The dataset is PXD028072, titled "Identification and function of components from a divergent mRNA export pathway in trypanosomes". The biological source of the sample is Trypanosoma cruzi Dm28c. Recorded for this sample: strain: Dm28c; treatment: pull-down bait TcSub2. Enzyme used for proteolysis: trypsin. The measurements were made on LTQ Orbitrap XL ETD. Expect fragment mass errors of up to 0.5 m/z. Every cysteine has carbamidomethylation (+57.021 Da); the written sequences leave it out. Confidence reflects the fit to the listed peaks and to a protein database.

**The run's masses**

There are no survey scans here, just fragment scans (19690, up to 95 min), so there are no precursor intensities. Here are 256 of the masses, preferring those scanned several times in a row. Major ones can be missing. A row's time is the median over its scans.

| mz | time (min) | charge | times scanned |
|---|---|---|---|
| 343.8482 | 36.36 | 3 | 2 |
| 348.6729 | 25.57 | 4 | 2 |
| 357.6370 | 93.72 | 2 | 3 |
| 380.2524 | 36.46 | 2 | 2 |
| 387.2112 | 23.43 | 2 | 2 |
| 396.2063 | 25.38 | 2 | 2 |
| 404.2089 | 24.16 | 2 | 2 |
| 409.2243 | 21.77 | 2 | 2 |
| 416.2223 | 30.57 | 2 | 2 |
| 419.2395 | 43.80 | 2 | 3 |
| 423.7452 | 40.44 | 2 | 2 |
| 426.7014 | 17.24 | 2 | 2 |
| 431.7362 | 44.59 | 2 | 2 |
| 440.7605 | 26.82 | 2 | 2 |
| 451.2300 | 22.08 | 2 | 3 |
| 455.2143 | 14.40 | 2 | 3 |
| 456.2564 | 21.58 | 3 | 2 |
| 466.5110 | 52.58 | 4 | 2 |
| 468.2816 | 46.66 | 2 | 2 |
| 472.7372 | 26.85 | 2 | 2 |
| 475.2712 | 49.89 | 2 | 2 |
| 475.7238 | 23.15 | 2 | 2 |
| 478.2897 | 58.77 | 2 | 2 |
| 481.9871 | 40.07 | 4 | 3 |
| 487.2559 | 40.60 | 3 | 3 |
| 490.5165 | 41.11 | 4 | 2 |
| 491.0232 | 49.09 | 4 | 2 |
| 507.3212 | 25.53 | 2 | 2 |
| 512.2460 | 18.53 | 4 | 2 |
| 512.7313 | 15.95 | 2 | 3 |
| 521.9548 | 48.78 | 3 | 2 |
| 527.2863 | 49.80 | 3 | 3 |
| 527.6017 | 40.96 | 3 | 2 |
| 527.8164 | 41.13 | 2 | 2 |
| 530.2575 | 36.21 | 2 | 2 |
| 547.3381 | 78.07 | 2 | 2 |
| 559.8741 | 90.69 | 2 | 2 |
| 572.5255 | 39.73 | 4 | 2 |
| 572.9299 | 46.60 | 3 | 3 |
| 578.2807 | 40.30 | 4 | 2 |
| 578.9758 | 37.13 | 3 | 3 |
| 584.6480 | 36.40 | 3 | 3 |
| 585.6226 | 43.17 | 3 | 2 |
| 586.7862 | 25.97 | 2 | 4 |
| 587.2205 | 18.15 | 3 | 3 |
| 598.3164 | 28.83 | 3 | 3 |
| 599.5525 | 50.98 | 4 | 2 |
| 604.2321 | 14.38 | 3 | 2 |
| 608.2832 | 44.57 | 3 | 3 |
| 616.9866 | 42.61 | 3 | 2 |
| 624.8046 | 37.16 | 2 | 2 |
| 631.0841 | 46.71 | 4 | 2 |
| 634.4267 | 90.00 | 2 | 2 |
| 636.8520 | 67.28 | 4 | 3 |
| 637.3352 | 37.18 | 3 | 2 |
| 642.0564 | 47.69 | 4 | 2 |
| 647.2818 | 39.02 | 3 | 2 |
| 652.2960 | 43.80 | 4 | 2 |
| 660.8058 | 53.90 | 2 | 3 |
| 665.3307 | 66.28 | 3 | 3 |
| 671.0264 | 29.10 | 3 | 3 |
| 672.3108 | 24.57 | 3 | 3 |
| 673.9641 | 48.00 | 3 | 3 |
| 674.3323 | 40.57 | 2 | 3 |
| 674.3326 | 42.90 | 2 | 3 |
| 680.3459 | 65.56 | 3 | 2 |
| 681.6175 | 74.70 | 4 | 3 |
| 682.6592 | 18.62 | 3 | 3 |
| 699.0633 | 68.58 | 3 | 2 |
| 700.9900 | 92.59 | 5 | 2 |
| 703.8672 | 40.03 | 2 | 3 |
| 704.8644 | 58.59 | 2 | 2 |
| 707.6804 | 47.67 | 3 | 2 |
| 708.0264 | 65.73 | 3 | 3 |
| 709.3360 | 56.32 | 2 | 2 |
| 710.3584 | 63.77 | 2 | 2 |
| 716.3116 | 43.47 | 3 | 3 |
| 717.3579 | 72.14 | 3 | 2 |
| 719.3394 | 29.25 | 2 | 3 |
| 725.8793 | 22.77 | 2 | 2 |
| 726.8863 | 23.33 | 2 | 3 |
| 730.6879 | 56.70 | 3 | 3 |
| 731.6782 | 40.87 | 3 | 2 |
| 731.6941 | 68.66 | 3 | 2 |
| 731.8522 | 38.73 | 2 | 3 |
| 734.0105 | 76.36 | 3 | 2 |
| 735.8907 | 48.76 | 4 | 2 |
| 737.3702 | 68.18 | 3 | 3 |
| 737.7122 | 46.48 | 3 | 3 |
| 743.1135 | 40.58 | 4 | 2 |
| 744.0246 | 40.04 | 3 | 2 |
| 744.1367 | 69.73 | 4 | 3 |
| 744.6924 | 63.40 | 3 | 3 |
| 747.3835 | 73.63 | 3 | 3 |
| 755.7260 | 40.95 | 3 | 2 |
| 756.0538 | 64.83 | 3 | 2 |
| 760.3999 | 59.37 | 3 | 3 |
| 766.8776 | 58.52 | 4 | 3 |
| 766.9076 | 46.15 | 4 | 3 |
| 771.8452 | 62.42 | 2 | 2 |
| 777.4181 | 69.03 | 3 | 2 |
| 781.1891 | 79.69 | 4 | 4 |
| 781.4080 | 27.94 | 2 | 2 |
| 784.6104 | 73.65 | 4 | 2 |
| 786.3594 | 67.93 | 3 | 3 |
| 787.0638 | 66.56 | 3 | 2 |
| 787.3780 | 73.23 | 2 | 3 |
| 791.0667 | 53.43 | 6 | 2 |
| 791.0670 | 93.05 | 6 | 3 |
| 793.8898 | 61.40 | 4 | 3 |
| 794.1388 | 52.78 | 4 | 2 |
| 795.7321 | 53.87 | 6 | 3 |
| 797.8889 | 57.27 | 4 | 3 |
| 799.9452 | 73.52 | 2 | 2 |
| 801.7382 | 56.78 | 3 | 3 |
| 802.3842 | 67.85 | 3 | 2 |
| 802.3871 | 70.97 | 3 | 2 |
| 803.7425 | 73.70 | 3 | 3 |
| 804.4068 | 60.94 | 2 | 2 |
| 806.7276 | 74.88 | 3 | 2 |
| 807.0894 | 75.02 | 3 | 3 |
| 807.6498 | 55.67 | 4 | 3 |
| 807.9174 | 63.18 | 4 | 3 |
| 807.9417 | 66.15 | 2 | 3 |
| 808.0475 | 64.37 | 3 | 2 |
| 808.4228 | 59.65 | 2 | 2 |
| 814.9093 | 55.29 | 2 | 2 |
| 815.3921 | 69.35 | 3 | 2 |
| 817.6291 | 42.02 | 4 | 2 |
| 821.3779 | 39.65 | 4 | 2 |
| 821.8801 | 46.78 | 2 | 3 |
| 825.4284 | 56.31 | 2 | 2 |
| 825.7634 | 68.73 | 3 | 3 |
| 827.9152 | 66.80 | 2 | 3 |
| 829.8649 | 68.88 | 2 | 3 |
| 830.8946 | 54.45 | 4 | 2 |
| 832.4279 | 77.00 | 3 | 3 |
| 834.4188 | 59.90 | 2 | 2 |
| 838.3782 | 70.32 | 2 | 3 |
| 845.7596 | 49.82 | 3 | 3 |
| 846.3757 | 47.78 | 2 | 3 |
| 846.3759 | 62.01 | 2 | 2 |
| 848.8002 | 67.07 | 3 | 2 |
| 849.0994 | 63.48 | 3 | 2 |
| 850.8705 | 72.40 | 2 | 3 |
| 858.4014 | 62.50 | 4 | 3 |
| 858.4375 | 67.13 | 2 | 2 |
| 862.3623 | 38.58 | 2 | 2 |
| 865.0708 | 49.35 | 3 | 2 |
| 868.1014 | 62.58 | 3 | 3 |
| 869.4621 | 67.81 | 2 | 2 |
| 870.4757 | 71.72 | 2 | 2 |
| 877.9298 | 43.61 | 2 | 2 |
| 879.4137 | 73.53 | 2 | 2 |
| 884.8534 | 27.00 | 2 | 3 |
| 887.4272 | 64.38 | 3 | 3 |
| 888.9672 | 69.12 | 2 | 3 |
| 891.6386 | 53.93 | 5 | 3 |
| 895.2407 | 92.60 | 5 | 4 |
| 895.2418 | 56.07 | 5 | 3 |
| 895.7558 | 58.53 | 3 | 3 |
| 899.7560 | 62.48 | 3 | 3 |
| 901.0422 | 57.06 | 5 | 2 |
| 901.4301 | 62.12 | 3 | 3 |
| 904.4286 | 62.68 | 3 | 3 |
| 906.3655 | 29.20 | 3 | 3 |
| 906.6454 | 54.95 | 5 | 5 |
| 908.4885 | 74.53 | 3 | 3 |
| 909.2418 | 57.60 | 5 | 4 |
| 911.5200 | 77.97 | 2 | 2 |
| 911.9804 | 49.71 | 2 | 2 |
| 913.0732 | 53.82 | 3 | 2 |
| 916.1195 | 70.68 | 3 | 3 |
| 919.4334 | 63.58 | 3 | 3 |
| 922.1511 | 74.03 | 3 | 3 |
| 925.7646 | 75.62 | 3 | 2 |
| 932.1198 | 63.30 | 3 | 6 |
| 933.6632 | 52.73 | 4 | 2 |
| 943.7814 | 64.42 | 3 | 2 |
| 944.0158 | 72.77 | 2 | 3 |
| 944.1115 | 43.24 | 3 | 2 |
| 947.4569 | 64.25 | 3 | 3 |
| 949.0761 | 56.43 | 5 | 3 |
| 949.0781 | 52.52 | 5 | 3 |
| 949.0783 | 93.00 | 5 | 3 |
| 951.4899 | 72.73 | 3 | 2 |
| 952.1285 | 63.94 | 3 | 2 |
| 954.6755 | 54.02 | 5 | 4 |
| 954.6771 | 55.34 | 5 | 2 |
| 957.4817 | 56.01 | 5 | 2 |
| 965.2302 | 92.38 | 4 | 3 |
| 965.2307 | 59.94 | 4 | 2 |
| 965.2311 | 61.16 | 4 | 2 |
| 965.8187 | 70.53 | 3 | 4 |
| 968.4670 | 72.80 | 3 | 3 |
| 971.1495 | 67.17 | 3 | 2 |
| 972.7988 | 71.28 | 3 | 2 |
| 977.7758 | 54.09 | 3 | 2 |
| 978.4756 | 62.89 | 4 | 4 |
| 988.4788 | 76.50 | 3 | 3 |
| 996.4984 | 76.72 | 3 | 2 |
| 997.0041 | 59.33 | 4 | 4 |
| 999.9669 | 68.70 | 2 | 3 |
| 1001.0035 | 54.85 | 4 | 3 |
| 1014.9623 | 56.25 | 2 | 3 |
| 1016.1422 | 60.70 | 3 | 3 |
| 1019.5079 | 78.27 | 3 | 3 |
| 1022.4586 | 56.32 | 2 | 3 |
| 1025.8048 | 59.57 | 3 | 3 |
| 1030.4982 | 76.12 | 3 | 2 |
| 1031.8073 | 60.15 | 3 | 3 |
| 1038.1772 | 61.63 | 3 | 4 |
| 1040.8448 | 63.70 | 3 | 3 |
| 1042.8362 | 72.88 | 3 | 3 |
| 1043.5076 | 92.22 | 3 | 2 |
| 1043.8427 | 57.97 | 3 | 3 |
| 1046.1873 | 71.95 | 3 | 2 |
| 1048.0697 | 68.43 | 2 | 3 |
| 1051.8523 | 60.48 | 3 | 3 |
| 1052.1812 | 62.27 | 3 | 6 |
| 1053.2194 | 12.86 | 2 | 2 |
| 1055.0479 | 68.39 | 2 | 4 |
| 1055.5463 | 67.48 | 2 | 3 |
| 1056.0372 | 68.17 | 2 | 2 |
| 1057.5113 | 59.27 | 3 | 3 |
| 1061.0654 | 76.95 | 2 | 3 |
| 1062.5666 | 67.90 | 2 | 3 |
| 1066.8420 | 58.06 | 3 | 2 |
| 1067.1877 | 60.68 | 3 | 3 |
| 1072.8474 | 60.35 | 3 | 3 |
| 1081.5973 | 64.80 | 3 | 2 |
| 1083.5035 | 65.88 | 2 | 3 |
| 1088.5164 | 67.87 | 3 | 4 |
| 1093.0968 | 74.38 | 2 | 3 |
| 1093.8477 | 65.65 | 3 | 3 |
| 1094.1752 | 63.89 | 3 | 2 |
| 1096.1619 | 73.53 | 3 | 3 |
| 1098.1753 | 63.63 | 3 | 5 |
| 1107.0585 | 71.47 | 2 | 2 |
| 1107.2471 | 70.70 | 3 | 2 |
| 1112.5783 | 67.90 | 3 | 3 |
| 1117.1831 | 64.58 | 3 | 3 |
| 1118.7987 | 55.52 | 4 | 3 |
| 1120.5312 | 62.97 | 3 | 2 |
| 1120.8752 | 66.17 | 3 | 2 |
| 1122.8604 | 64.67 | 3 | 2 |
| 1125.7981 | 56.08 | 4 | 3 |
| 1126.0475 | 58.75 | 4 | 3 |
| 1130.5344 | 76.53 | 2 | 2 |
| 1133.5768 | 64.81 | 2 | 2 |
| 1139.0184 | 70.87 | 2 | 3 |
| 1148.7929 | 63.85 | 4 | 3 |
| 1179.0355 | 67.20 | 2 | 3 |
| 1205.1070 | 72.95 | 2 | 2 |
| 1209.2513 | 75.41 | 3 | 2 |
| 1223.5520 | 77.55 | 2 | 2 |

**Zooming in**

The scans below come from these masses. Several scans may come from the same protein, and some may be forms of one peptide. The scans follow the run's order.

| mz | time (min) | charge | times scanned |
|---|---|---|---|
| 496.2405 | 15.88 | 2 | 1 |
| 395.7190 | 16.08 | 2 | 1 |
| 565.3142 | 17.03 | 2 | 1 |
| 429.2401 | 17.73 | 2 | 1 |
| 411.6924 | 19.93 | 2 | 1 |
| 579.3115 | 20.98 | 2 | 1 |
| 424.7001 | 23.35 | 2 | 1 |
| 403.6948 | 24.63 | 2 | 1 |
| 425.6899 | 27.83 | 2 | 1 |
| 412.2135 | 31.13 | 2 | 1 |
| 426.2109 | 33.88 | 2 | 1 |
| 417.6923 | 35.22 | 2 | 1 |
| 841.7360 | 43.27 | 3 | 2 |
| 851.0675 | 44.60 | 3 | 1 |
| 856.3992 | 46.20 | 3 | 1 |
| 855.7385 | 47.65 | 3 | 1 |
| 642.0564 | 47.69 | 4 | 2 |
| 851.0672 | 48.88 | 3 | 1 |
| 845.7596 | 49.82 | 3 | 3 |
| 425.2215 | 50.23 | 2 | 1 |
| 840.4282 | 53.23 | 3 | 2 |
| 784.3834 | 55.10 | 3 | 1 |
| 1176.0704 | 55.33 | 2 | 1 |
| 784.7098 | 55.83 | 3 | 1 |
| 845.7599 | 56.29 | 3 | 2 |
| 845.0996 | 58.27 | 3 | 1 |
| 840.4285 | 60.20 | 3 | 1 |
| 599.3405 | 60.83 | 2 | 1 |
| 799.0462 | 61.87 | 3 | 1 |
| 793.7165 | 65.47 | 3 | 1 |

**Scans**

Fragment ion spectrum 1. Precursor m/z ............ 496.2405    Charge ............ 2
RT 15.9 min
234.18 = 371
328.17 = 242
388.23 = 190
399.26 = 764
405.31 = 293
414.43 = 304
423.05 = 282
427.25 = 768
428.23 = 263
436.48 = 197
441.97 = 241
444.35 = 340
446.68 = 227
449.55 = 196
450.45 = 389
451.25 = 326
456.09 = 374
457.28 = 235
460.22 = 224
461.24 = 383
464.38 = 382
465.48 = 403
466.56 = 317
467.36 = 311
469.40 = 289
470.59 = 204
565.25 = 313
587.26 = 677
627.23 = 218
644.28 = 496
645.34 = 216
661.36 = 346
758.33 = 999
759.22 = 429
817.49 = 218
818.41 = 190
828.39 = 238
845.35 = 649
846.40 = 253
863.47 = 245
Peptide: RGNVCGNSK [confident]
Protein: Elongation factor 1-alpha (Ef-1-alpha) (TCDM_04654, V5DGZ5)
Peak assignments: 758.33: b7, 427.25: b4, 587.26: b5, 845.35: b8, 644.28: b6, 759.22: b7 M+1, 234.18: y2, 565.25: y5, 405.31: y4, 428.23: b4 M+1, 846.40: b8 M+1, 328.17: b3, 828.39: b8-NH3, 627.23: b6-NH3, 645.34: b6 M+1, 388.23: y4-NH3

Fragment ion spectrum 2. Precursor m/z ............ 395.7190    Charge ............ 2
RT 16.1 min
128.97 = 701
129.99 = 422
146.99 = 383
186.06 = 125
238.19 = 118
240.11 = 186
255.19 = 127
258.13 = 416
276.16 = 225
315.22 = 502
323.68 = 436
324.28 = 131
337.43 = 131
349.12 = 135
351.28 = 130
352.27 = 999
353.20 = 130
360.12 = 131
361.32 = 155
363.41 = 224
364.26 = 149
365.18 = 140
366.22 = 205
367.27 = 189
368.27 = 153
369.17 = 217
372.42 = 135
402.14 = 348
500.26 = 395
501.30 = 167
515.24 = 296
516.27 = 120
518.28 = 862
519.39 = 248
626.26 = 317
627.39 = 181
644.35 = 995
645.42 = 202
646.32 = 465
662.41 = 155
Peptide: SGKELEK [confident]
Protein: Elongation factor 1-alpha (Ef-1-alpha) (TCDM_04654, V5DGZ5)
Peak assignments: 352.27: y6++, 644.35: b6, 518.28: y4, 128.97: y1-H2O, 646.32: y5, 323.68: y5++, 258.13: b5++ or y2-H2O, 146.99: y1, 402.14: b4, 626.26: b6-H2O, 515.24: b5, 519.39: y4 M+1, 276.16: y2, 645.42: b6 M+1, 255.19: b3-H2O, 516.27: b5 M+1

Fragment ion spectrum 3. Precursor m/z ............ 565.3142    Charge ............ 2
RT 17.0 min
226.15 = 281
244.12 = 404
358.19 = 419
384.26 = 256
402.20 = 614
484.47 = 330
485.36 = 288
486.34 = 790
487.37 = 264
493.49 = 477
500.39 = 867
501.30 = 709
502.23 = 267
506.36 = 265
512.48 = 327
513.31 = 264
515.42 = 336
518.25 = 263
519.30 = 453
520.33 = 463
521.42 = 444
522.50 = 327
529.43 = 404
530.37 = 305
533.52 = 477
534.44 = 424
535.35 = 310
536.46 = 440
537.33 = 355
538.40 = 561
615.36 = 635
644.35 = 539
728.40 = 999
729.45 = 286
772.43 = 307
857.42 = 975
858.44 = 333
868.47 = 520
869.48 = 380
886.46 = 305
Relative to scan 2, the neutral mass is about 339.19 Da heavier. Shared peaks include scan 2's b4 and b6. Moved by the same mass, divided by the ion's charge: that scan's y1 to 486.34 (y4 here), y2 to 615.36 (y5 here), y4 to 857.42 (y7 here), y5++ to 493.49 (y8++ here).
Peptide: SGKELEKNPK [confident]
Protein: Elongation factor 1-alpha (Ef-1-alpha) (TCDM_04654, V5DGZ5)
Peak assignments: 728.40: y6, 857.42: y7, 486.34: y4, 615.36: y5, 402.20: b4, 644.35: b6, 868.47: b8-H2O, 493.49: y8++, 358.19: y3, 244.12: y2, 858.44: y7 M+1, 772.43: b7, 886.46: b8, 729.45: y6 M+1, 226.15: y2-H2O, 487.37: y4 M+1, 384.26: b4-H2O

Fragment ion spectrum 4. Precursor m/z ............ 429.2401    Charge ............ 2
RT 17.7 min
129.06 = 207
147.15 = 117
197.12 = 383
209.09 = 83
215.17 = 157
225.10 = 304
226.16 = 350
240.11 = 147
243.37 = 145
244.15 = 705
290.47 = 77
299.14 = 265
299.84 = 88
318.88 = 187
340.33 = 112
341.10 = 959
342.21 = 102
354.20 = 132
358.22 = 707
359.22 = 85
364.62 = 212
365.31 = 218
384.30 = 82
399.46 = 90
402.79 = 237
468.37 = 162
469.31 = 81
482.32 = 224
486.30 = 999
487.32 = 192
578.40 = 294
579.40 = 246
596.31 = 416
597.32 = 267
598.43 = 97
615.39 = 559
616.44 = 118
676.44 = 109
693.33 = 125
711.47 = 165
Compared with scan 3, the neutral mass is about 272.15 Da lighter. Recurring here: that scan's y2, y3, y4 and y5.
Peptide: ELEKNPK [confident]
Protein: Elongation factor 1-alpha (Ef-1-alpha) (TCDM_04654, V5DGZ5)
Peak assignments: 486.30: y4, 358.22: y3, 244.15: y2, 615.39: y5, 596.31: b5-H2O, 226.16: y2-H2O, 225.10: b2-H2O, 482.32: b4-H2O, 129.06: y1-H2O, 487.32: y4 M+1, 711.47: b6 or y6-NH3, 215.17: a2, 354.20: b3-H2O, 693.33: b6-H2O, 616.44: y5 M+1, 147.15: y1, 359.22: y3 M+1

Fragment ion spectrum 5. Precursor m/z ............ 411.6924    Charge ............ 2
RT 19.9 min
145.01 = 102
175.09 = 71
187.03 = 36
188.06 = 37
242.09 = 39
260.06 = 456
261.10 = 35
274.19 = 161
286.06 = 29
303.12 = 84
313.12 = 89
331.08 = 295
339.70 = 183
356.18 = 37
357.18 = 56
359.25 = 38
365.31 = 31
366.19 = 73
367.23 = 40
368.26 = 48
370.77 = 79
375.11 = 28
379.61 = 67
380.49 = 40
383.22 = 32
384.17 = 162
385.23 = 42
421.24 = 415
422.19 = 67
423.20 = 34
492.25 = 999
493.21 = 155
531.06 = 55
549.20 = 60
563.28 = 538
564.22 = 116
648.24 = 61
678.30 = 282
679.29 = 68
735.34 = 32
Peptide: SGDAAM(ox)VR [confident]
Protein: Elongation factor 1-alpha (Ef-1-alpha) (TCDM_04654, V5DGZ5)
Peak assignments: 492.25: y4, 563.28: y5, 260.06: b3, 421.24: y3, 331.08: b4, 678.30: y6, 339.70: y6++, 384.17: b5-H2O, 274.19: y2, 493.21: y4 M+1, 564.22: y5 M+1, 145.01: b2, 313.12: b4-H2O, 303.12: a4, 175.09: y1, 679.29: y6 M+1, 422.19: y3 M+1, 648.24: b7, 549.20: b6, 368.26: y7++, 385.23: b5-H2O M+1, 242.09: b3-H2O, 735.34: y7

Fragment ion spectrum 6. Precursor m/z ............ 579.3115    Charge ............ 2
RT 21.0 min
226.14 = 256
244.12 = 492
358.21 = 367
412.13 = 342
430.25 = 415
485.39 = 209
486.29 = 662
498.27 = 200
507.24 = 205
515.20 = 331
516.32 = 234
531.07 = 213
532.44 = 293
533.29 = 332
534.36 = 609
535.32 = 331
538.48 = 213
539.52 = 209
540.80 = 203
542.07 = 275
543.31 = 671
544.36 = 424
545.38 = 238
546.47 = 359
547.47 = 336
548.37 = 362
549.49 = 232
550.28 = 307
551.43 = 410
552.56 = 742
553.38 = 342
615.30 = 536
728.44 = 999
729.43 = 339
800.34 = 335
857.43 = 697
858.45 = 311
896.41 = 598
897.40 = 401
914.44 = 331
Peptide: unassigned

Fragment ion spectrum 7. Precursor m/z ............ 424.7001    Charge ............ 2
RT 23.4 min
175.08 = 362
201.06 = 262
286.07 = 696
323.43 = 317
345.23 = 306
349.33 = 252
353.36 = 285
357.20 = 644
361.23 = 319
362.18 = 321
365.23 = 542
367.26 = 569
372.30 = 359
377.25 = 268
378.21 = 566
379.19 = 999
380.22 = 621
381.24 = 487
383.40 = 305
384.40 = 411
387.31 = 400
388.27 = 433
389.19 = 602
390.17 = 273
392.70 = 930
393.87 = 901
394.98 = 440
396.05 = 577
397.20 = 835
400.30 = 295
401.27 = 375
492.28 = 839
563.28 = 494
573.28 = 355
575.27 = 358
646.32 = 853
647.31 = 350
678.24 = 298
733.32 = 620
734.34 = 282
Peptide: (+26)-SGDAAM(ox)VR [tentative]
Protein: Elongation factor 1-alpha (Ef-1-alpha) (TCDM_04654, V5DGZ5), if the peptide is right
Peak assignments: 492.28: y4, 286.07: b3, 357.20: b4, 563.28: y5, 175.08: y1, 575.27: b6, 678.24: y6

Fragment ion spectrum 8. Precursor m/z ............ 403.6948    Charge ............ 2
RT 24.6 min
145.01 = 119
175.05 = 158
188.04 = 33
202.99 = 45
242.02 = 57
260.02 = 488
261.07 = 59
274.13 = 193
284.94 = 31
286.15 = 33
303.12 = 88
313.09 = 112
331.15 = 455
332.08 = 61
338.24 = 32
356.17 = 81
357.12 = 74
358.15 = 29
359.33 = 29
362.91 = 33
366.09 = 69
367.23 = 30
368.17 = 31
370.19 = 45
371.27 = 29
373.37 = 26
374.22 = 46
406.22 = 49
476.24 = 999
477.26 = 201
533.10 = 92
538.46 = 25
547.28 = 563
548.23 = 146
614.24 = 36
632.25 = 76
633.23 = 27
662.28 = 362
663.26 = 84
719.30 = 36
Compared with scan 5, this peptide measures about 16.00 Da lighter. Shared peaks include that scan's b2, b3, b4, y1 and y2. Moved by the same mass: that scan's b6 to 533.10, b7 to 632.25, y4 to 476.24, y5 to 547.28, y6 to 662.28.
Peptide: SGDAAMVR [confident]
Protein: Elongation factor 1-alpha (Ef-1-alpha) (TCDM_04654, V5DGZ5)
Peak assignments: 476.24: y4, 547.28: y5, 260.02: b3, 331.15: b4, 662.28: y6, 477.26: y4 M+1, 274.13: y2, 175.05: y1, 548.23: y5 M+1, 145.01: b2, 313.09: b4-H2O, 533.10: b6, 303.12: a4, 663.26: y6 M+1, 632.25: b7, 242.02: b3-H2O, 614.24: b7-H2O, 719.30: y7, 633.23: b7 M+1

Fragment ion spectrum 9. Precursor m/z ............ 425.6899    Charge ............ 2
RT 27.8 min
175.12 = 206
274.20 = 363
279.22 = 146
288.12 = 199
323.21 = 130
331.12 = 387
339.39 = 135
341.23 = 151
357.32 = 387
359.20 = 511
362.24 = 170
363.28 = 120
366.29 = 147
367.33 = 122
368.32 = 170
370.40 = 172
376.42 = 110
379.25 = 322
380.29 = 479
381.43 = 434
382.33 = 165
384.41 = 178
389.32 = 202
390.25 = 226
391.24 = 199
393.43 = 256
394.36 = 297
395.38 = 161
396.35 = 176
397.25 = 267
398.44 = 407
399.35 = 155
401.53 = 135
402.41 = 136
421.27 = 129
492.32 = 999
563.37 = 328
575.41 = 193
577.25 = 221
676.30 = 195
Compared with scan 5, this peptide measures about 28.00 Da heavier. The peaks in common include that scan's y1, y2, y3, y4, y5 and y7++. Moved by the same mass: that scan's b3 to 288.12, b4 to 359.20, b6 to 577.25, b7 to 676.30.
Peptide: (fo)-SGDAAM(ox)VR [leaning]; else S(fo)GDAAM(ox)VR [doubtful]
These differ only in where the modification sits.
Protein: Elongation factor 1-alpha (Ef-1-alpha) (TCDM_04654, V5DGZ5)
Peak assignments for the leading candidate: 492.32: y4, 359.20: b4, 274.20: y2, 563.37: y5, 577.25: b6, 175.12: y1, 288.12: b3, 676.30: b7, 368.32: y7++, 341.23: b4-H2O, 421.27: y3

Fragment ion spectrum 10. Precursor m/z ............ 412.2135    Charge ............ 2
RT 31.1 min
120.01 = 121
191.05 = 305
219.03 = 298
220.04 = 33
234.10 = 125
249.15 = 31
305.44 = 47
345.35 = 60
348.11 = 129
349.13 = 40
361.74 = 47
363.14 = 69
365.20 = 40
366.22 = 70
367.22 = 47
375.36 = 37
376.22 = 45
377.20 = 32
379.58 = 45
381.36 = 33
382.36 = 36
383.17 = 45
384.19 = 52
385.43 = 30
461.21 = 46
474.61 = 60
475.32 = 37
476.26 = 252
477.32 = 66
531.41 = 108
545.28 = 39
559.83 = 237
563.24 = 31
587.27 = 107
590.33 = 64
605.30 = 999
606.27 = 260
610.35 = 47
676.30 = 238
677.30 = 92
Peptide: FAEIESK [confident]
Protein: Elongation factor 1-alpha (Ef-1-alpha) (TCDM_04654, V5DGZ5)
Peak assignments: 605.30: y5, 191.05: a2, 219.03: b2, 606.27: y5 M+1, 476.26: y4, 676.30: y6, 348.11: b3, 234.10: y2, 587.27: y5-H2O, 677.30: b6, 363.14: y3, 477.32: y4 M+1, 590.33: b5, 461.21: b4

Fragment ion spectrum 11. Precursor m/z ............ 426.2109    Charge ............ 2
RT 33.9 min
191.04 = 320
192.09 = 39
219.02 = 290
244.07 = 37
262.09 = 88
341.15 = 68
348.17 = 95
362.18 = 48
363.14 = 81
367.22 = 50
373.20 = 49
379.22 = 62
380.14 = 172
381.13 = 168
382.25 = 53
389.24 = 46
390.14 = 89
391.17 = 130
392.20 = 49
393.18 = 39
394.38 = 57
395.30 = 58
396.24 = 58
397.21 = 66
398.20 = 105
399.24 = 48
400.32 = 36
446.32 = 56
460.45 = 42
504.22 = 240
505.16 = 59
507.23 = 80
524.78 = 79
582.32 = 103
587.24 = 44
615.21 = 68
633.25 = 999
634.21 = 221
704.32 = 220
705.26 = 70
Compared with scan 10, the neutral mass is about 27.99 Da heavier. Shared peaks include that scan's b2 and b3. Moved by the same mass: that scan's b6 to 705.26, y2 to 262.09, y3 to 391.17, y4 to 504.22, y5 to 633.25.
Peptide: FAEIES(fo)K [fairly confident]
Protein: Elongation factor 1-alpha (Ef-1-alpha) (TCDM_04654, V5DGZ5)
Peak assignments: 633.25: y5, 191.04: a2, 219.02: b2, 504.22: y4, 634.21: y5 M+1, 704.32: y6, 391.17: y3, 348.17: b3, 262.09: y2, 705.26: b6, 615.21: y5-H2O, 505.16: y4 M+1, 392.20: y3 M+1, 373.20: y3-H2O

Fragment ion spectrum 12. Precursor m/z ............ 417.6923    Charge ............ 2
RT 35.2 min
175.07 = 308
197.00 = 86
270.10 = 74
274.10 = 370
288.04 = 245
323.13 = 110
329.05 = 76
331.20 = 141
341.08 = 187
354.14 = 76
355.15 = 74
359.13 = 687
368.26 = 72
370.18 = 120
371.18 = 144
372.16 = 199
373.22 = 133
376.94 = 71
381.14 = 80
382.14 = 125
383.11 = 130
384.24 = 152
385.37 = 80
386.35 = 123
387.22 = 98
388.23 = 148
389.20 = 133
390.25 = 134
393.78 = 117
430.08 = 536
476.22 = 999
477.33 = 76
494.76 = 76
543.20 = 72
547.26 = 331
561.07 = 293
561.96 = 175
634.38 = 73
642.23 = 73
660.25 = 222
Against scan 8, the neutral mass is about 28.00 Da heavier. Recurring here: scan 8's y1, y2, y4 and y5. Shifted by that mass: scan 8's b3 to 288.04, b4 to 359.13, b6 to 561.07, b7 to 660.25.
Peptide: (fo)-SGDAAMVR [fairly confident]
Protein: Elongation factor 1-alpha (Ef-1-alpha) (TCDM_04654, V5DGZ5)
Peak assignments: 476.22: y4, 359.13: b4, 430.08: b5, 274.10: y2, 547.26: y5, 175.07: y1, 561.07: b6, 288.04: b3, 660.25: b7, 341.08: b4-H2O, 477.33: y4 M+1, 270.10: b3-H2O, 642.23: b7-H2O, 543.20: b6-H2O

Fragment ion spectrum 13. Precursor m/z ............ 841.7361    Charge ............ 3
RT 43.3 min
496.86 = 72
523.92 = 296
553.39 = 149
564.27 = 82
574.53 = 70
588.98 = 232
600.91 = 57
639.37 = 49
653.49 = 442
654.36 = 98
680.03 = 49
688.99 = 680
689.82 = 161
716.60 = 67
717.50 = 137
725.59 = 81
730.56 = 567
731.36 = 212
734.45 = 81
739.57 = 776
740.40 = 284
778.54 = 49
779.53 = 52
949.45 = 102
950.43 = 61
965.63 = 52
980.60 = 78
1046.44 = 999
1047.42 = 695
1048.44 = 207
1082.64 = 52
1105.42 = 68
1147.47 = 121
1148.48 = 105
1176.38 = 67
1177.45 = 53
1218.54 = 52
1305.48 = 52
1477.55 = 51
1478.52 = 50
Peptide: SIEMHHEQLAEATPGDNVGFNVK [fairly confident]
Protein: Elongation factor 1-alpha (Ef-1-alpha) (TCDM_04654, V5DGZ5)
Peak assignments: 1046.44: y10, 739.57: b13++, 1047.42: y10 M+1, 688.99: b12++, 730.56: b13-H2O++, 653.49: b11++, 523.92: y10++, 588.98: b10++, 553.39: b9++, 1147.47: y11, 949.45: y9, 564.27: y5, 980.60: b18++, 496.86: b8++, 574.53: y11++, 1105.42: b9, 1176.38: b10, 950.43: y9 M+1, 600.91: y12-H2O++, 1177.45: b10 M+1, 1305.48: b11, 1082.64: b20++, 1477.55: b13, 1478.52: b13 M+1

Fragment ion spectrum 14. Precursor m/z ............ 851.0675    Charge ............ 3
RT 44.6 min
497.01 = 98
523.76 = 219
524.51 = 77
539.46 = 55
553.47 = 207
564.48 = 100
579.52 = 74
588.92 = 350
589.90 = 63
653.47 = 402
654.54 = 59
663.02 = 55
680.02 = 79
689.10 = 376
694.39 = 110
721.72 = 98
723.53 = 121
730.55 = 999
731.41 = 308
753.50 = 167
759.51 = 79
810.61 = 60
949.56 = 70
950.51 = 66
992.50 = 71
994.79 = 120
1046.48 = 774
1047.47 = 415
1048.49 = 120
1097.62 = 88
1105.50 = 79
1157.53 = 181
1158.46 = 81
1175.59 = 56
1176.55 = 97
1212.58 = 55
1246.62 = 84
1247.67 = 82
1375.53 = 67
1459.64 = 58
Peptide: SIEMHHEQLAEAT(fo)PGDNVGFNVK [tentative]
Protein: Elongation factor 1-alpha (Ef-1-alpha) (TCDM_04654, V5DGZ5), if the peptide is right
Peak assignments: 1046.48: y10, 1047.47: y10 M+1, 653.47: b11++, 689.10: b12++, 523.76: y10++, 553.47: b9++, 1157.53: y11-H2O, 753.50: b13++, 994.79: b18++, 564.48: y5, 497.01: b8++, 1176.55: b10, 1246.62: y12, 1247.67: y12 M+1, 1158.46: y11-H2O M+1, 759.51: y7-H2O, 1105.50: b9, 579.52: y11-H2O++, 992.50: b8, 949.56: y9, 1375.53: y13, 1175.59: y11

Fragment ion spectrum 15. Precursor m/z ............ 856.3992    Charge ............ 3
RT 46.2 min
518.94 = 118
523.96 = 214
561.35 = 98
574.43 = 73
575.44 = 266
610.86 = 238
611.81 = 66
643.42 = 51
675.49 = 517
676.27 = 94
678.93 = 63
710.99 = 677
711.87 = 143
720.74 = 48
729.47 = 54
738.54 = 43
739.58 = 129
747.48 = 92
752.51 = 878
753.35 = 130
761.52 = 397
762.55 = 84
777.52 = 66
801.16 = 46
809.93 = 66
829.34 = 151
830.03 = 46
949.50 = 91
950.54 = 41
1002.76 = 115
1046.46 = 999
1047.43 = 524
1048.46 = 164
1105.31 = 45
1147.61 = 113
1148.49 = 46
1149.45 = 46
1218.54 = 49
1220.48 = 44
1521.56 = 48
Against scan 13, this peptide measures about 43.99 Da heavier. Recurring here: scan 13's y9, y10, y10++, y11 and y11++. Moved by the same mass, divided by the ion's charge: that scan's b8++ to 518.94, b9 to 1149.45, b9++ to 575.44, b10 to 1220.48, b10++ to 610.86.
Peptide: (fo)-SIEM(ox)HHEQLAEATPGDNVGFNVK [tentative]; else S(fo)IEM(ox)HHEQLAEATPGDNVGFNVK [doubtful]
These differ only in where the modification sits.
Protein: Elongation factor 1-alpha (Ef-1-alpha) (TCDM_04654, V5DGZ5), if the peptide is right
Peak assignments for the leading candidate: 1046.46: y10, 752.51: b13-H2O++, 710.99: b12++, 1047.43: y10 M+1, 675.49: b11++, 761.52: b13++, 575.44: b9++, 610.86: b10++, 523.96: y10++, 829.34: b15-H2O++, 518.94: b8++, 1002.76: b18++, 1147.61: y11, 949.50: y9, 574.43: y11++, 777.52: y7, 809.93: b14++, 1218.54: y12, 1521.56: b13, 1149.45: b9, 1148.49: y11 M+1, 1220.48: b10, 950.54: y9 M+1

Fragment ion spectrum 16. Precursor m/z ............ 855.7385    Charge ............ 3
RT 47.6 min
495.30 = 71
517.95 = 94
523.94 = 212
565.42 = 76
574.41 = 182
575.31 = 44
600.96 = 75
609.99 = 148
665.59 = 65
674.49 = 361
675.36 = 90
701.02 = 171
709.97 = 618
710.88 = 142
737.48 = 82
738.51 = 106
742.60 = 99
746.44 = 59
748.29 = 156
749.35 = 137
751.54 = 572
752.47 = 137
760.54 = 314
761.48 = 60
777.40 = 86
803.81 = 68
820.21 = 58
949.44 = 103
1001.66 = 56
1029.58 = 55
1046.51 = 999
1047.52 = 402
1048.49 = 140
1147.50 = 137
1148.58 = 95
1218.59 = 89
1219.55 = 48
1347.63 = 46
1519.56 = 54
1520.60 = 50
Peptide: (ac)-SIEMHHEQLAEATPGDNVGFNVK [doubtful]
Protein: Elongation factor 1-alpha (Ef-1-alpha) (TCDM_04654, V5DGZ5), if the peptide is right
Peak assignments: 1046.51: y10, 709.97: y14++ or b12++, 751.54: b13-H2O++, 1047.52: y10 M+1, 674.49: y13++ or b11++, 760.54: b13++, 523.94: y10++, 574.41: y11++ or b9++, 701.02: b12-H2O++ or y14-H2O++, 609.99: y12++ or b10++, 1147.50: b9 or y11, 949.44: y9, 517.95: b8++, 777.40: y7, 1001.66: b18++, 1519.56: b13, 1520.60: b13 M+1

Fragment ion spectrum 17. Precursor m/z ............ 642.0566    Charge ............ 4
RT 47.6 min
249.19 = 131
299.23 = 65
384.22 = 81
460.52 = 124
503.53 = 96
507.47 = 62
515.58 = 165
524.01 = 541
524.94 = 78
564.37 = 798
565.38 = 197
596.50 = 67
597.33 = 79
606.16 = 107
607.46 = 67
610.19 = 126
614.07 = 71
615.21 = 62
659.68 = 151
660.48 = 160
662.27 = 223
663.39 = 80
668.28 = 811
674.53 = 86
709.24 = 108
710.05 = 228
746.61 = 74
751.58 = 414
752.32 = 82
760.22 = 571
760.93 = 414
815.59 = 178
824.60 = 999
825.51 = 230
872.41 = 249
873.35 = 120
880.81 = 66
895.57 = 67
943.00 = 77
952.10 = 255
Peptide: unknown

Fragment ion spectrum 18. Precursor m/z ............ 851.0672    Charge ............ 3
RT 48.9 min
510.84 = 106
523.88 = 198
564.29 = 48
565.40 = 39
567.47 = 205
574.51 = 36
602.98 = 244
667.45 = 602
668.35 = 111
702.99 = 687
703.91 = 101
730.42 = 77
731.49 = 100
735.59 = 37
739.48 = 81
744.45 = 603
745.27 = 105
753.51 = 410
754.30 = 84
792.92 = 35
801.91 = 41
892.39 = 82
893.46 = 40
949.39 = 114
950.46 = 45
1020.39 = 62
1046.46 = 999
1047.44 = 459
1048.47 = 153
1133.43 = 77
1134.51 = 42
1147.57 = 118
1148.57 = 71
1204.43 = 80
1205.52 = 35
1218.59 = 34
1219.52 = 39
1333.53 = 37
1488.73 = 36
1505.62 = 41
Peptide: (fo)-SIEMHHEQLAEATPGDNVGFNVK [doubtful]; else S(fo)IEMHHEQLAEATPGDNVGFNVK [doubtful]
These differ only in where the modification sits.
Protein: Elongation factor 1-alpha (Ef-1-alpha) (TCDM_04654, V5DGZ5), if the peptide is right
Peak assignments for the leading candidate: 1046.46: y10, 702.99: b12++, 744.45: b13-H2O++, 667.45: b11++, 1047.44: y10 M+1, 753.51: b13++, 602.98: b10++, 567.47: b9++, 523.88: y10++, 1147.57: y11, 949.39: y9, 510.84: b8++, 731.49: b20+++, 892.39: y8, 1204.43: b10, 1133.43: b9, 1148.57: y11 M+1, 1020.39: b8, 564.29: y5, 950.46: y9 M+1, 1134.51: b9 M+1, 1505.62: b13, 801.91: b14++, 893.46: y8 M+1, 1333.53: b11, 574.51: y11++, 1205.52: b10 M+1, 792.92: b14-H2O++

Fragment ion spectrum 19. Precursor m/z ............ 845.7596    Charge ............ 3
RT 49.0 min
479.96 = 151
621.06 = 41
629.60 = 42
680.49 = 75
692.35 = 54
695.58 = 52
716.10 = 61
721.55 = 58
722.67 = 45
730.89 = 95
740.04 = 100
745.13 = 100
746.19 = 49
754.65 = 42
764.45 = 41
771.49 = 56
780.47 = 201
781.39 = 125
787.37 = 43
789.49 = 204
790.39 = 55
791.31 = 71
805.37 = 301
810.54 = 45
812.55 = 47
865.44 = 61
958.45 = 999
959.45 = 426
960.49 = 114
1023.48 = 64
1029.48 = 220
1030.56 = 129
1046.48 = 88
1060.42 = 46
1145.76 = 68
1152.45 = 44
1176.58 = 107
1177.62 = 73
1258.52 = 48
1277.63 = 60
Peptide: (fo)-VETGTM(ox)KPGDVVTFAPANVTTEVK [doubtful]; else VET(fo)GTM(ox)KPGDVVTFAPANVTTEVK [doubtful]; else VETGT(fo)M(ox)KPGDVVTFAPANVTTEVK [doubtful]
These differ only in where the modification sits.
Protein: Elongation factor 1-alpha (Ef-1-alpha) (TCDM_04654, V5DGZ5), if the peptide is right
Peak assignments for the leading candidate: 958.45: y9, 959.45: y9 M+1, 1029.48: y10, 789.49: b15++, 780.47: b15-H2O++, 479.96: y9++, 1176.58: y11, 745.13: b14-H2O++ or b14-NH3++, 1177.62: y11 M+1, 791.31: b7, 1145.76: b22++, 1277.63: y12, 1258.52: b12, 1060.42: b10

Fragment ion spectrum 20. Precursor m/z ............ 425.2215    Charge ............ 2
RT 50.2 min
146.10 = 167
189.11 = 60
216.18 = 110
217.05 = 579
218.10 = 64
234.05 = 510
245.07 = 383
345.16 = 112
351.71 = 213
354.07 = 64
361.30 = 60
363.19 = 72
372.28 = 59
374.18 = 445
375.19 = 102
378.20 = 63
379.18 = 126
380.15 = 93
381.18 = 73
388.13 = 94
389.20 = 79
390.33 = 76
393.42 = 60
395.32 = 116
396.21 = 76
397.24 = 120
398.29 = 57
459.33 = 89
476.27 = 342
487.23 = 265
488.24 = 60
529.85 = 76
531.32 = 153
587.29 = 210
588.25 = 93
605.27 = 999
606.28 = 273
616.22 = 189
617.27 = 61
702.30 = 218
Peptide: not identified

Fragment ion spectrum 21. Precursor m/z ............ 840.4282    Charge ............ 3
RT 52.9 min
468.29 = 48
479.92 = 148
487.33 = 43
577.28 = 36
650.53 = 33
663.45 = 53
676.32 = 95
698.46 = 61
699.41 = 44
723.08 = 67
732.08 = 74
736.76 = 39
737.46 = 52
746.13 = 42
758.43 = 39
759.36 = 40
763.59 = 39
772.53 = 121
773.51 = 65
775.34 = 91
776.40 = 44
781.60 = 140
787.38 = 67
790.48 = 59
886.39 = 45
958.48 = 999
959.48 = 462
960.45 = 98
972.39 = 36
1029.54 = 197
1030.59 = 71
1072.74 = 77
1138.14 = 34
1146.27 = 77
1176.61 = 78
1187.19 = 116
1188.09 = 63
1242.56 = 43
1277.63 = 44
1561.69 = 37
Peptide: VETGT(fo)MKPGDVVTFAPANVTTEVK [doubtful]; else VET(fo)GTMKPGDVVTFAPANVTTEVK [doubtful]; else (fo)-VETGTMKPGDVVTFAPANVTTEVK [doubtful]
These differ only in where the modification sits.
Protein: Elongation factor 1-alpha (Ef-1-alpha) (TCDM_04654, V5DGZ5), if the peptide is right
Peak assignments for the leading candidate: 958.48: y9, 959.48: y9 M+1, 1029.54: y10, 479.92: y9++, 781.60: b15++, 772.53: b15-H2O++, 1187.19: b23++, 676.32: y6, 775.34: b7, 1176.61: y11, 1146.27: y22++, 1030.59: y10 M+1, 790.48: y7, 663.45: b13-H2O++, 1277.63: y12, 776.40: b7 M+1, 1242.56: b12, 746.13: b14++, 1561.69: b15, 577.28: y5

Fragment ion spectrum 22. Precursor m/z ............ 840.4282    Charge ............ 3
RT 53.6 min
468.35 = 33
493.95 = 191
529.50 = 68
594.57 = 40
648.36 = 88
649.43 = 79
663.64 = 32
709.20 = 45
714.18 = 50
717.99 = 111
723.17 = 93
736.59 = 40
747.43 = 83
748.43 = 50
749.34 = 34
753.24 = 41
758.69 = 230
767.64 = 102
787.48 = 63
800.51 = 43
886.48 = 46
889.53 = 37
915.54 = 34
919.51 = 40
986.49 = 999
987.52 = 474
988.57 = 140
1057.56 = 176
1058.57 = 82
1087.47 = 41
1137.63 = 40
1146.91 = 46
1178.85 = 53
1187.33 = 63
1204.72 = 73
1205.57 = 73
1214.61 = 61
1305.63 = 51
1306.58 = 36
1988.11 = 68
Peptide: VETGTMKPGDVVTFAPANVTT(fo)EVK [doubtful]; else VETGTMKPGDVVTFAPANVT(fo)TEVK [doubtful]
These differ only in where the modification sits.
Protein: Elongation factor 1-alpha (Ef-1-alpha) (TCDM_04654, V5DGZ5), if the peptide is right
Peak assignments for the leading candidate: 986.49: y9, 987.52: y9 M+1, 493.95: y9++, 1057.56: y10, 767.64: b15++, 723.17: b14-H2O++ or b14-NH3++, 747.43: b7, 1058.57: y10 M+1, 1204.72: y11, 529.50: y10++, 1187.33: b23++, 1214.61: b12, 1305.63: y12, 748.43: b7 M+1, 800.51: y7-H2O, 889.53: y8, 1306.58: y12 M+1

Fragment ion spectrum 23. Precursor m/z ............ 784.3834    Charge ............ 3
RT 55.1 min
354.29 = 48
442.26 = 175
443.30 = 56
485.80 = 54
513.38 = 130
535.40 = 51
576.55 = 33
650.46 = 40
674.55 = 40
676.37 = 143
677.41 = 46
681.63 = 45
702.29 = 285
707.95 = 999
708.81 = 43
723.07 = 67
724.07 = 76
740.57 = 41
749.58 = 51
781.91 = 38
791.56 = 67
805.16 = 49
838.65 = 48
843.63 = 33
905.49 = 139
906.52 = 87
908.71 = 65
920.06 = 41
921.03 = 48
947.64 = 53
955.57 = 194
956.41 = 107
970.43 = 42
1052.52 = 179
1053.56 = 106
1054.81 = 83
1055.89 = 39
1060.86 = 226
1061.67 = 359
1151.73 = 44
Peptide: MVPQKPMCVEVFNDYAPLGR [fairly confident]
Protein: Elongation factor 1-alpha (Ef-1-alpha) (TCDM_04654, V5DGZ5)
Peak assignments: 707.95: y18+++, 1060.86: b18++ or y18++, 955.57: b16++, 1052.52: y9, 442.26: y4, 676.37: y6, 905.49: y8, 513.38: y5, 906.52: y8 M+1, 724.07: b12++, 791.56: y7, 443.30: y4 M+1, 838.65: b14++, 677.41: y6 M+1, 1151.73: y10, 920.06: b15++, 650.46: b11++, 576.55: y10++

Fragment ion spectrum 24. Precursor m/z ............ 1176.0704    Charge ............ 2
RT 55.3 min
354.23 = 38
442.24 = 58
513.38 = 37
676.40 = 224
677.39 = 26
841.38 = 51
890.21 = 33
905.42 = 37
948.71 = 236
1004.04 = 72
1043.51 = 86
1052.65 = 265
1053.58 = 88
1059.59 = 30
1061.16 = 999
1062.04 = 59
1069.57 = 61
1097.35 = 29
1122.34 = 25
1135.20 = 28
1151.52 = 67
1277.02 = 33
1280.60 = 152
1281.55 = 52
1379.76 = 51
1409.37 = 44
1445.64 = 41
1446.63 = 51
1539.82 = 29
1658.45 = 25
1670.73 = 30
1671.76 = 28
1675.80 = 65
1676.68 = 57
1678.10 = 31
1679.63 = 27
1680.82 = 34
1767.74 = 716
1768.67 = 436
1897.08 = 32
The same neutral mass as scan 23, at another charge and at about the same time. Recurring here: that scan's y4, y5, y6, y8, y9 and y10.
Peptide: MVPQKPMCVEVFNDYAPLGR [confident]
Protein: Elongation factor 1-alpha (Ef-1-alpha) (TCDM_04654, V5DGZ5)
Peak assignments: 1061.16: y18++, 1767.74: y15, 1768.67: y15 M+1, 1052.65: y9, 948.71: y16++, 676.40: y6, 1280.60: y11, 1043.51: a9, 1151.52: y10, 1675.80: b14, 442.24: y4, 1676.68: b14 M+1, 1446.63: b12, 1379.76: y12, 905.42: y8, 513.38: y5, 1670.73: y14, 1539.82: y13, 1671.76: y14 M+1, 677.39: y6 M+1

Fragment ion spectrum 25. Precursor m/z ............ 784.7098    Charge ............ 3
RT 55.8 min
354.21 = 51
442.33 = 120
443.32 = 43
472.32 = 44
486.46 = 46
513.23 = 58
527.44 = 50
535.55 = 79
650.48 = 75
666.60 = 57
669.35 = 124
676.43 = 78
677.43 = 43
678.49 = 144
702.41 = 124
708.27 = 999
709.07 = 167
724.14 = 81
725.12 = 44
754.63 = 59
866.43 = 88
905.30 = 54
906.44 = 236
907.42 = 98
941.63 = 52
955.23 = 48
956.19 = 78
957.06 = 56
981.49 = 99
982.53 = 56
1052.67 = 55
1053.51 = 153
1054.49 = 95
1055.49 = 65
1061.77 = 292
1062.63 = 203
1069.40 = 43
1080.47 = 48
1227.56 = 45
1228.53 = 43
Compared with scan 23, this peptide measures about 0.98 Da heavier. The peaks in common include that scan's b11++, b12++, y4, y5, y6 and y18+++.
Peptide: MVPQKPMCVEVFN(deam)DYAPLGR [leaning]
Protein: Elongation factor 1-alpha (Ef-1-alpha) (TCDM_04654, V5DGZ5), if the peptide is right
Peak assignments: 708.27: y18+++, 1061.77: y18++, 906.44: y8, 1053.51: y9, 442.33: y4, 907.42: y8 M+1, 724.14: b12++, 956.19: b16++, 676.43: y6, 650.48: b11++, 513.23: y5, 1080.47: b19-H2O++, 443.32: y4 M+1, 677.43: y6 M+1

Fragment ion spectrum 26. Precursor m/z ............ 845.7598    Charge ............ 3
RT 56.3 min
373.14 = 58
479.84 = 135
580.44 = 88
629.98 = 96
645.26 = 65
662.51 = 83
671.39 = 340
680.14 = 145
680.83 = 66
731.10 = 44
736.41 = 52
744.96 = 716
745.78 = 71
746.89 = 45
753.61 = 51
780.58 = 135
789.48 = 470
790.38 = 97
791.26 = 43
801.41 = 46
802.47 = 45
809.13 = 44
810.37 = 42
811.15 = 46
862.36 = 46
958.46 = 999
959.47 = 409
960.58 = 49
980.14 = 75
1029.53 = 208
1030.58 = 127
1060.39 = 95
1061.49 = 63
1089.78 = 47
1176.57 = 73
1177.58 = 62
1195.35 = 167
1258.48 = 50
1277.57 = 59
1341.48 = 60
Peptide: (fo)-VETGTM(ox)KPGDVVTFAPANVTTEVK [tentative]; else VET(fo)GTM(ox)KPGDVVTFAPANVTTEVK [doubtful]; else VETGT(fo)M(ox)KPGDVVTFAPANVTTEVK [doubtful]
These differ only in where the modification sits.
Protein: Elongation factor 1-alpha (Ef-1-alpha) (TCDM_04654, V5DGZ5)
Peak assignments for the leading candidate: 958.46: y9, 744.96: b14-H2O++, 789.48: b15++, 959.47: y9 M+1, 671.39: b13-H2O++, 1029.53: y10, 1195.35: b23++, 680.14: b13++ or y13-H2O++, 479.84: y9++, 780.58: b15-H2O++, 790.38: y7, 629.98: b12++, 1060.39: b10, 580.44: b11++, 980.14: b19++, 1176.57: y11, 645.26: b6-H2O, 1061.49: b10 M+1, 1177.58: y11 M+1, 1277.57: y12, 1258.48: b12, 1089.78: y21++

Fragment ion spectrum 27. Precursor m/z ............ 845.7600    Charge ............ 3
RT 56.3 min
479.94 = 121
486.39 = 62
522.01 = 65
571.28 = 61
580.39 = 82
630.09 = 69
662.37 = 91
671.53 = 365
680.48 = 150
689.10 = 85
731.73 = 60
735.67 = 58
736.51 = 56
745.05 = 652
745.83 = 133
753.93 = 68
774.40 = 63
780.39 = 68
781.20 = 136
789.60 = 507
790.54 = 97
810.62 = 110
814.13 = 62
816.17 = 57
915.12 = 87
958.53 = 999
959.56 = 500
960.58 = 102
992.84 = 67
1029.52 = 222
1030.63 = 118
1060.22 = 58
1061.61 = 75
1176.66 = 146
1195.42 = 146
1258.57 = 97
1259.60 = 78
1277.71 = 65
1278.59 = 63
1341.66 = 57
Peptide: (fo)-VETGTM(ox)KPGDVVTFAPANVTTEVK [doubtful]; else VET(fo)GTM(ox)KPGDVVTFAPANVTTEVK [doubtful]; else VETGT(fo)M(ox)KPGDVVTFAPANVTTEVK [doubtful]
These differ only in where the modification sits.
Protein: Elongation factor 1-alpha (Ef-1-alpha) (TCDM_04654, V5DGZ5), if the peptide is right
Peak assignments for the leading candidate: 958.53: y9, 745.05: b14-H2O++, 789.60: b15++, 959.56: y9 M+1, 671.53: b13-H2O++, 1029.52: y10, 680.48: b13++, 1176.66: y11, 1195.42: b23++, 479.94: y9++, 1258.57: b12, 689.10: y13++, 580.39: b11++, 1259.60: b12 M+1, 630.09: b12++, 780.39: b15-H2O++, 753.93: b14++, 1277.71: y12, 774.40: b7-NH3, 1278.59: y12 M+1, 1341.66: b13-H2O

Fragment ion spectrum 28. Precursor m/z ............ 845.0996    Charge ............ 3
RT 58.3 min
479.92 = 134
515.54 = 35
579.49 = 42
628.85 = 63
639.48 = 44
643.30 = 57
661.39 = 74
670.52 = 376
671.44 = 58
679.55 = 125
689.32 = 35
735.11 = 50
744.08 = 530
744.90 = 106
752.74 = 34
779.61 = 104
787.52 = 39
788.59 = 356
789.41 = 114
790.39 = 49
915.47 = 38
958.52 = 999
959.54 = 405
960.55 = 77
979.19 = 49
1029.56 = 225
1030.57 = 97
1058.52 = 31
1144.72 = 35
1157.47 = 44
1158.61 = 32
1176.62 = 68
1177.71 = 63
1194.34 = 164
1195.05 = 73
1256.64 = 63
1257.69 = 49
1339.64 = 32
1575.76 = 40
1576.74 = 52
Peptide: (ac)-VETGTMKPGDVVTFAPANVTTEVK [leaning]
Protein: Elongation factor 1-alpha (Ef-1-alpha) (TCDM_04654, V5DGZ5), if the peptide is right
Peak assignments: 958.52: y9, 744.08: b14-H2O++, 959.54: y9 M+1, 670.52: b13-H2O++, 788.59: b15++, 1029.56: y10, 1194.34: b23++, 479.92: y9++, 679.55: b13++, 779.61: b15-H2O++, 1030.57: y10 M+1, 661.39: b6, 1176.62: y11, 1256.64: b12, 1177.71: y11 M+1, 628.85: b12++, 643.30: b6-H2O, 1257.69: b12 M+1, 979.19: b19++, 639.48: y12++, 1157.47: b11, 579.49: b11++, 1575.76: b15, 915.47: a9, 1144.72: b22++, 752.74: b14++, 1339.64: b13-H2O, 1058.52: b10

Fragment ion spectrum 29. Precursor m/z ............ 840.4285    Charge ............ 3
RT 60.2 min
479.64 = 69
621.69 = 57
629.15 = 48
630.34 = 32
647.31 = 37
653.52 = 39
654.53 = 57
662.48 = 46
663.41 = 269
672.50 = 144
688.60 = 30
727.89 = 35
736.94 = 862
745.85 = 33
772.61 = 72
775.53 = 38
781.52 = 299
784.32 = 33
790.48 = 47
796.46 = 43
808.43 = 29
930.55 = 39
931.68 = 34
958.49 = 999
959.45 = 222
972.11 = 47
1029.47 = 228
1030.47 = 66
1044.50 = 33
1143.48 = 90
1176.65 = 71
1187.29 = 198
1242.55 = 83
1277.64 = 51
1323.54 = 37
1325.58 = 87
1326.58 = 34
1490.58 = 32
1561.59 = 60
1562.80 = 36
Peptide: (fo)-VETGTMKPGDVVTFAPANVTTEVK [doubtful]; else VETGT(fo)MKPGDVVTFAPANVTTEVK [doubtful]; else VET(fo)GTMKPGDVVTFAPANVTTEVK [doubtful]
These differ only in where the modification sits.
Protein: Elongation factor 1-alpha (Ef-1-alpha) (TCDM_04654, V5DGZ5), if the peptide is right
Peak assignments for the leading candidate: 958.49: y9, 736.94: b14-H2O++, 781.52: b15++, 663.41: b13-H2O++, 1029.47: y10, 959.45: y9 M+1, 1187.29: b23++, 672.50: b13++, 1143.48: b11, 1325.58: b13-H2O, 1242.55: b12, 1176.65: y11, 479.64: y9++, 1030.47: y10 M+1, 1561.59: b15, 621.69: b12++, 1277.64: y12, 629.15: b6-H2O, 790.48: y7, 972.11: b19++, 647.31: b6, 745.85: b14++, 1490.58: b14

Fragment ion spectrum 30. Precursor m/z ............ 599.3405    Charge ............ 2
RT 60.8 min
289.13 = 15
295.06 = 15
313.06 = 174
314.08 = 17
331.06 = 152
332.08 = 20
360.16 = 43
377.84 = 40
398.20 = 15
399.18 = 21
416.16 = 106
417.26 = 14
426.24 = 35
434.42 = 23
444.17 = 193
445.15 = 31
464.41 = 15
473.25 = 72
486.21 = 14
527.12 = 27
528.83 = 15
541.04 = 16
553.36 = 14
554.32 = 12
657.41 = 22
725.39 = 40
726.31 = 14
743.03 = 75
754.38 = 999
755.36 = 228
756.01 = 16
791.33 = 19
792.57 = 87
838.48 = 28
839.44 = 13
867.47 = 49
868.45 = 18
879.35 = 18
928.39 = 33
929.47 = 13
Peptide: GSWLPALINAR [confident]
Protein: 60S ribosomal protein L29 (C3747_85g212, A0A2V2WMB3)
Peak assignments: 754.38: y7, 755.36: y7 M+1, 444.17: b4, 313.06: b3-H2O, 331.06: b3, 416.16: a4, 473.25: y4, 867.47: y8, 360.16: y3, 725.39: b7, 377.84: y7++, 426.24: b4-H2O, 445.15: b4 M+1, 838.48: b8, 434.42: y8++, 657.41: y6, 868.45: y8 M+1, 726.31: b7 M+1, 839.44: b8 M+1

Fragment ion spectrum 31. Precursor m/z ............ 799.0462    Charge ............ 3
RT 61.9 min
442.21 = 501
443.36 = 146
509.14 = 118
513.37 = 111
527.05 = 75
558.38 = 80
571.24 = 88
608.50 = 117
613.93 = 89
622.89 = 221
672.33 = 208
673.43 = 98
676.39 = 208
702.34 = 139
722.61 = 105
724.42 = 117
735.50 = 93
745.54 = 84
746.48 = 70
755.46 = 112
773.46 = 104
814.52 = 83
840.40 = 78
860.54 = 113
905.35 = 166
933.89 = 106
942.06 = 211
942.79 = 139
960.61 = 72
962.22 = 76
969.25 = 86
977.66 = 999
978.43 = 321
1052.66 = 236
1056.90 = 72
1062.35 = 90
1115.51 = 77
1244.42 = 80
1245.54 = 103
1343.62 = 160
Peptide: (fo)-MVPQKPM(ox)CVEVFNDYAPLGR [doubtful]; else (fo)-M(ox)VPQKPMCVEVFNDYAPLGR [doubtful]
These differ only in where the modification sits.
Protein: Elongation factor 1-alpha (Ef-1-alpha) (TCDM_04654, V5DGZ5), if the peptide is right
Peak assignments for the leading candidate: 977.66: b16++, 442.21: y4, 1052.66: y9, 622.89: b10++, 942.06: b15++, 676.39: y6, 672.33: b11++, 905.35: y8, 1343.62: b11, 443.36: y4 M+1, 860.54: b14++, 513.37: y5, 773.46: y7-H2O, 613.93: b10-H2O++, 1244.42: b10, 558.38: b9++, 1115.51: b9, 527.05: y9++

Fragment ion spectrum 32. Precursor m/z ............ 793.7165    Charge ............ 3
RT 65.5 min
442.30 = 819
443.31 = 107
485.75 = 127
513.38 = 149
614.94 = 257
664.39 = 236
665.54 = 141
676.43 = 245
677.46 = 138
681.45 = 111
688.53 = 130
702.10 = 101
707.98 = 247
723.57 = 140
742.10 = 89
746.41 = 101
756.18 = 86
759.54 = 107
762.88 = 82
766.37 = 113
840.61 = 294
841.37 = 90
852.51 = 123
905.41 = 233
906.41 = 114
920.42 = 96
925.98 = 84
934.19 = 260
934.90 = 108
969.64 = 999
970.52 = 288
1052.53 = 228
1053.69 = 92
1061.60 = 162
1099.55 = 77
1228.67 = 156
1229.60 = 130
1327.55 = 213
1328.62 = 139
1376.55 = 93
Peptide: (fo)-MVPQKPMCVEVFNDYAPLGR [doubtful]
Protein: Elongation factor 1-alpha (Ef-1-alpha) (TCDM_04654, V5DGZ5), if the peptide is right
Peak assignments: 969.64: b16++, 442.30: y4, 934.19: b15++, 614.94: b10++, 707.98: y18+++, 676.43: y6, 664.39: b11++, 905.41: y8, 1052.53: y9, 1327.55: b11, 1228.67: b10, 513.38: y5, 1328.62: b11 M+1, 677.46: y6 M+1, 1229.60: b10 M+1, 852.51: b14++, 906.41: y8 M+1, 681.45: a6 or y12-H2O++, 443.31: y4 M+1, 1053.69: y9 M+1, 1099.55: b9

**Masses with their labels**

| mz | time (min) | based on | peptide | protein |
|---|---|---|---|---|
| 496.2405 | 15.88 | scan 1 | RGNVCGNSK | Elongation factor 1-alpha (Ef-1-alpha) (V5DGZ5) |
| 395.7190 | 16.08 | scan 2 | SGKELEK | Elongation factor 1-alpha (Ef-1-alpha) (V5DGZ5) |
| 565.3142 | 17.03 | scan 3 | SGKELEKNPK | Elongation factor 1-alpha (Ef-1-alpha) (V5DGZ5) |
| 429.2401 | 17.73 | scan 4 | ELEKNPK | Elongation factor 1-alpha (Ef-1-alpha) (V5DGZ5) |
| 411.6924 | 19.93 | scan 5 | SGDAAM(ox)VR | Elongation factor 1-alpha (Ef-1-alpha) (V5DGZ5) |
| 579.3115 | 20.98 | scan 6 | not assigned | - |
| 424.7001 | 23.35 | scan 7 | (+26)-SGDAAM(ox)VR (only a guess) | Elongation factor 1-alpha (Ef-1-alpha) (V5DGZ5), if the peptide is right |
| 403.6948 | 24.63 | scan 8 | SGDAAMVR | Elongation factor 1-alpha (Ef-1-alpha) (V5DGZ5) |
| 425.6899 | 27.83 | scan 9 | (fo)-SGDAAM(ox)VR (site uncertain) | Elongation factor 1-alpha (Ef-1-alpha) (V5DGZ5) |
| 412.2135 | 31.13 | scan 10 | FAEIESK | Elongation factor 1-alpha (Ef-1-alpha) (V5DGZ5) |
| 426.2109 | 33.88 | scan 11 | FAEIES(fo)K | Elongation factor 1-alpha (Ef-1-alpha) (V5DGZ5) |
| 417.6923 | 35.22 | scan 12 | (fo)-SGDAAMVR | Elongation factor 1-alpha (Ef-1-alpha) (V5DGZ5) |
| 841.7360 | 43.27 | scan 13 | SIEMHHEQLAEATPGDNVGFNVK | Elongation factor 1-alpha (Ef-1-alpha) (V5DGZ5) |
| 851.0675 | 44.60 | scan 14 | SIEMHHEQLAEAT(fo)PGDNVGFNVK (only a guess) | Elongation factor 1-alpha (Ef-1-alpha) (V5DGZ5), if the peptide is right |
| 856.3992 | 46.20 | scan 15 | (fo)-SIEM(ox)HHEQLAEATPGDNVGFNVK (uncertain) | Elongation factor 1-alpha (Ef-1-alpha) (V5DGZ5), if the peptide is right |
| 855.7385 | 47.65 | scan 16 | (ac)-SIEMHHEQLAEATPGDNVGFNVK (only a guess) | Elongation factor 1-alpha (Ef-1-alpha) (V5DGZ5), if the peptide is right |
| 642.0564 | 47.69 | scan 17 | not assigned | - |
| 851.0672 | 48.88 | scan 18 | (fo)-SIEMHHEQLAEATPGDNVGFNVK (only a guess) | Elongation factor 1-alpha (Ef-1-alpha) (V5DGZ5), if the peptide is right |
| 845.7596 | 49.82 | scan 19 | (fo)-VETGTM(ox)KPGDVVTFAPANVTTEVK (only a guess) | Elongation factor 1-alpha (Ef-1-alpha) (V5DGZ5), if the peptide is right |
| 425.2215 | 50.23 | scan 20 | not assigned | - |
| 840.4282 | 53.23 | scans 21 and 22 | VETGTMKPGDVVTFAPANVTT(fo)EVK (only a guess) | Elongation factor 1-alpha (Ef-1-alpha) (V5DGZ5), if the peptide is right |
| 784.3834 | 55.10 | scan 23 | MVPQKPMCVEVFNDYAPLGR | Elongation factor 1-alpha (Ef-1-alpha) (V5DGZ5) |
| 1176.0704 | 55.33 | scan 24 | MVPQKPMCVEVFNDYAPLGR | Elongation factor 1-alpha (Ef-1-alpha) (V5DGZ5) |
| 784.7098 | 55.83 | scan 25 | MVPQKPMCVEVFN(deam)DYAPLGR (uncertain) | Elongation factor 1-alpha (Ef-1-alpha) (V5DGZ5), if the peptide is right |
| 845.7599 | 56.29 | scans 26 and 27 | (fo)-VETGTM(ox)KPGDVVTFAPANVTTEVK (site uncertain) | Elongation factor 1-alpha (Ef-1-alpha) (V5DGZ5) |
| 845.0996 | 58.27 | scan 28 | (ac)-VETGTMKPGDVVTFAPANVTTEVK (uncertain) | Elongation factor 1-alpha (Ef-1-alpha) (V5DGZ5), if the peptide is right |
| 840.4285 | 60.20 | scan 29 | (fo)-VETGTMKPGDVVTFAPANVTTEVK (only a guess) | Elongation factor 1-alpha (Ef-1-alpha) (V5DGZ5), if the peptide is right |
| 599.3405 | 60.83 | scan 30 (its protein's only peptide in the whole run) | GSWLPALINAR | 60S ribosomal protein L29 (A0A2V2WMB3) (rests on one peptide) |
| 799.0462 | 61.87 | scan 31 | (fo)-MVPQKPM(ox)CVEVFNDYAPLGR (only a guess) | Elongation factor 1-alpha (Ef-1-alpha) (V5DGZ5), if the peptide is right |
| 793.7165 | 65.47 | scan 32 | (fo)-MVPQKPMCVEVFNDYAPLGR (only a guess) | Elongation factor 1-alpha (Ef-1-alpha) (V5DGZ5), if the peptide is right |

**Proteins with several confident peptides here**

- Scans 1, 2, 3, 4, 5, 8, 9, 10, 11, 12, 13, 23, 24 and 26: 9 peptides of Elongation factor 1-alpha (Ef-1-alpha) (TCDM_04654, V5DGZ5). These scans cover residues 255-301, 310-318, 360-366, 371-380 and 384-411 of its 716 residues. Scans 7, 14, 15, 16, 18, 19, 21, 22, 25, 27, 28, 29, 31 and 32 may belong here too.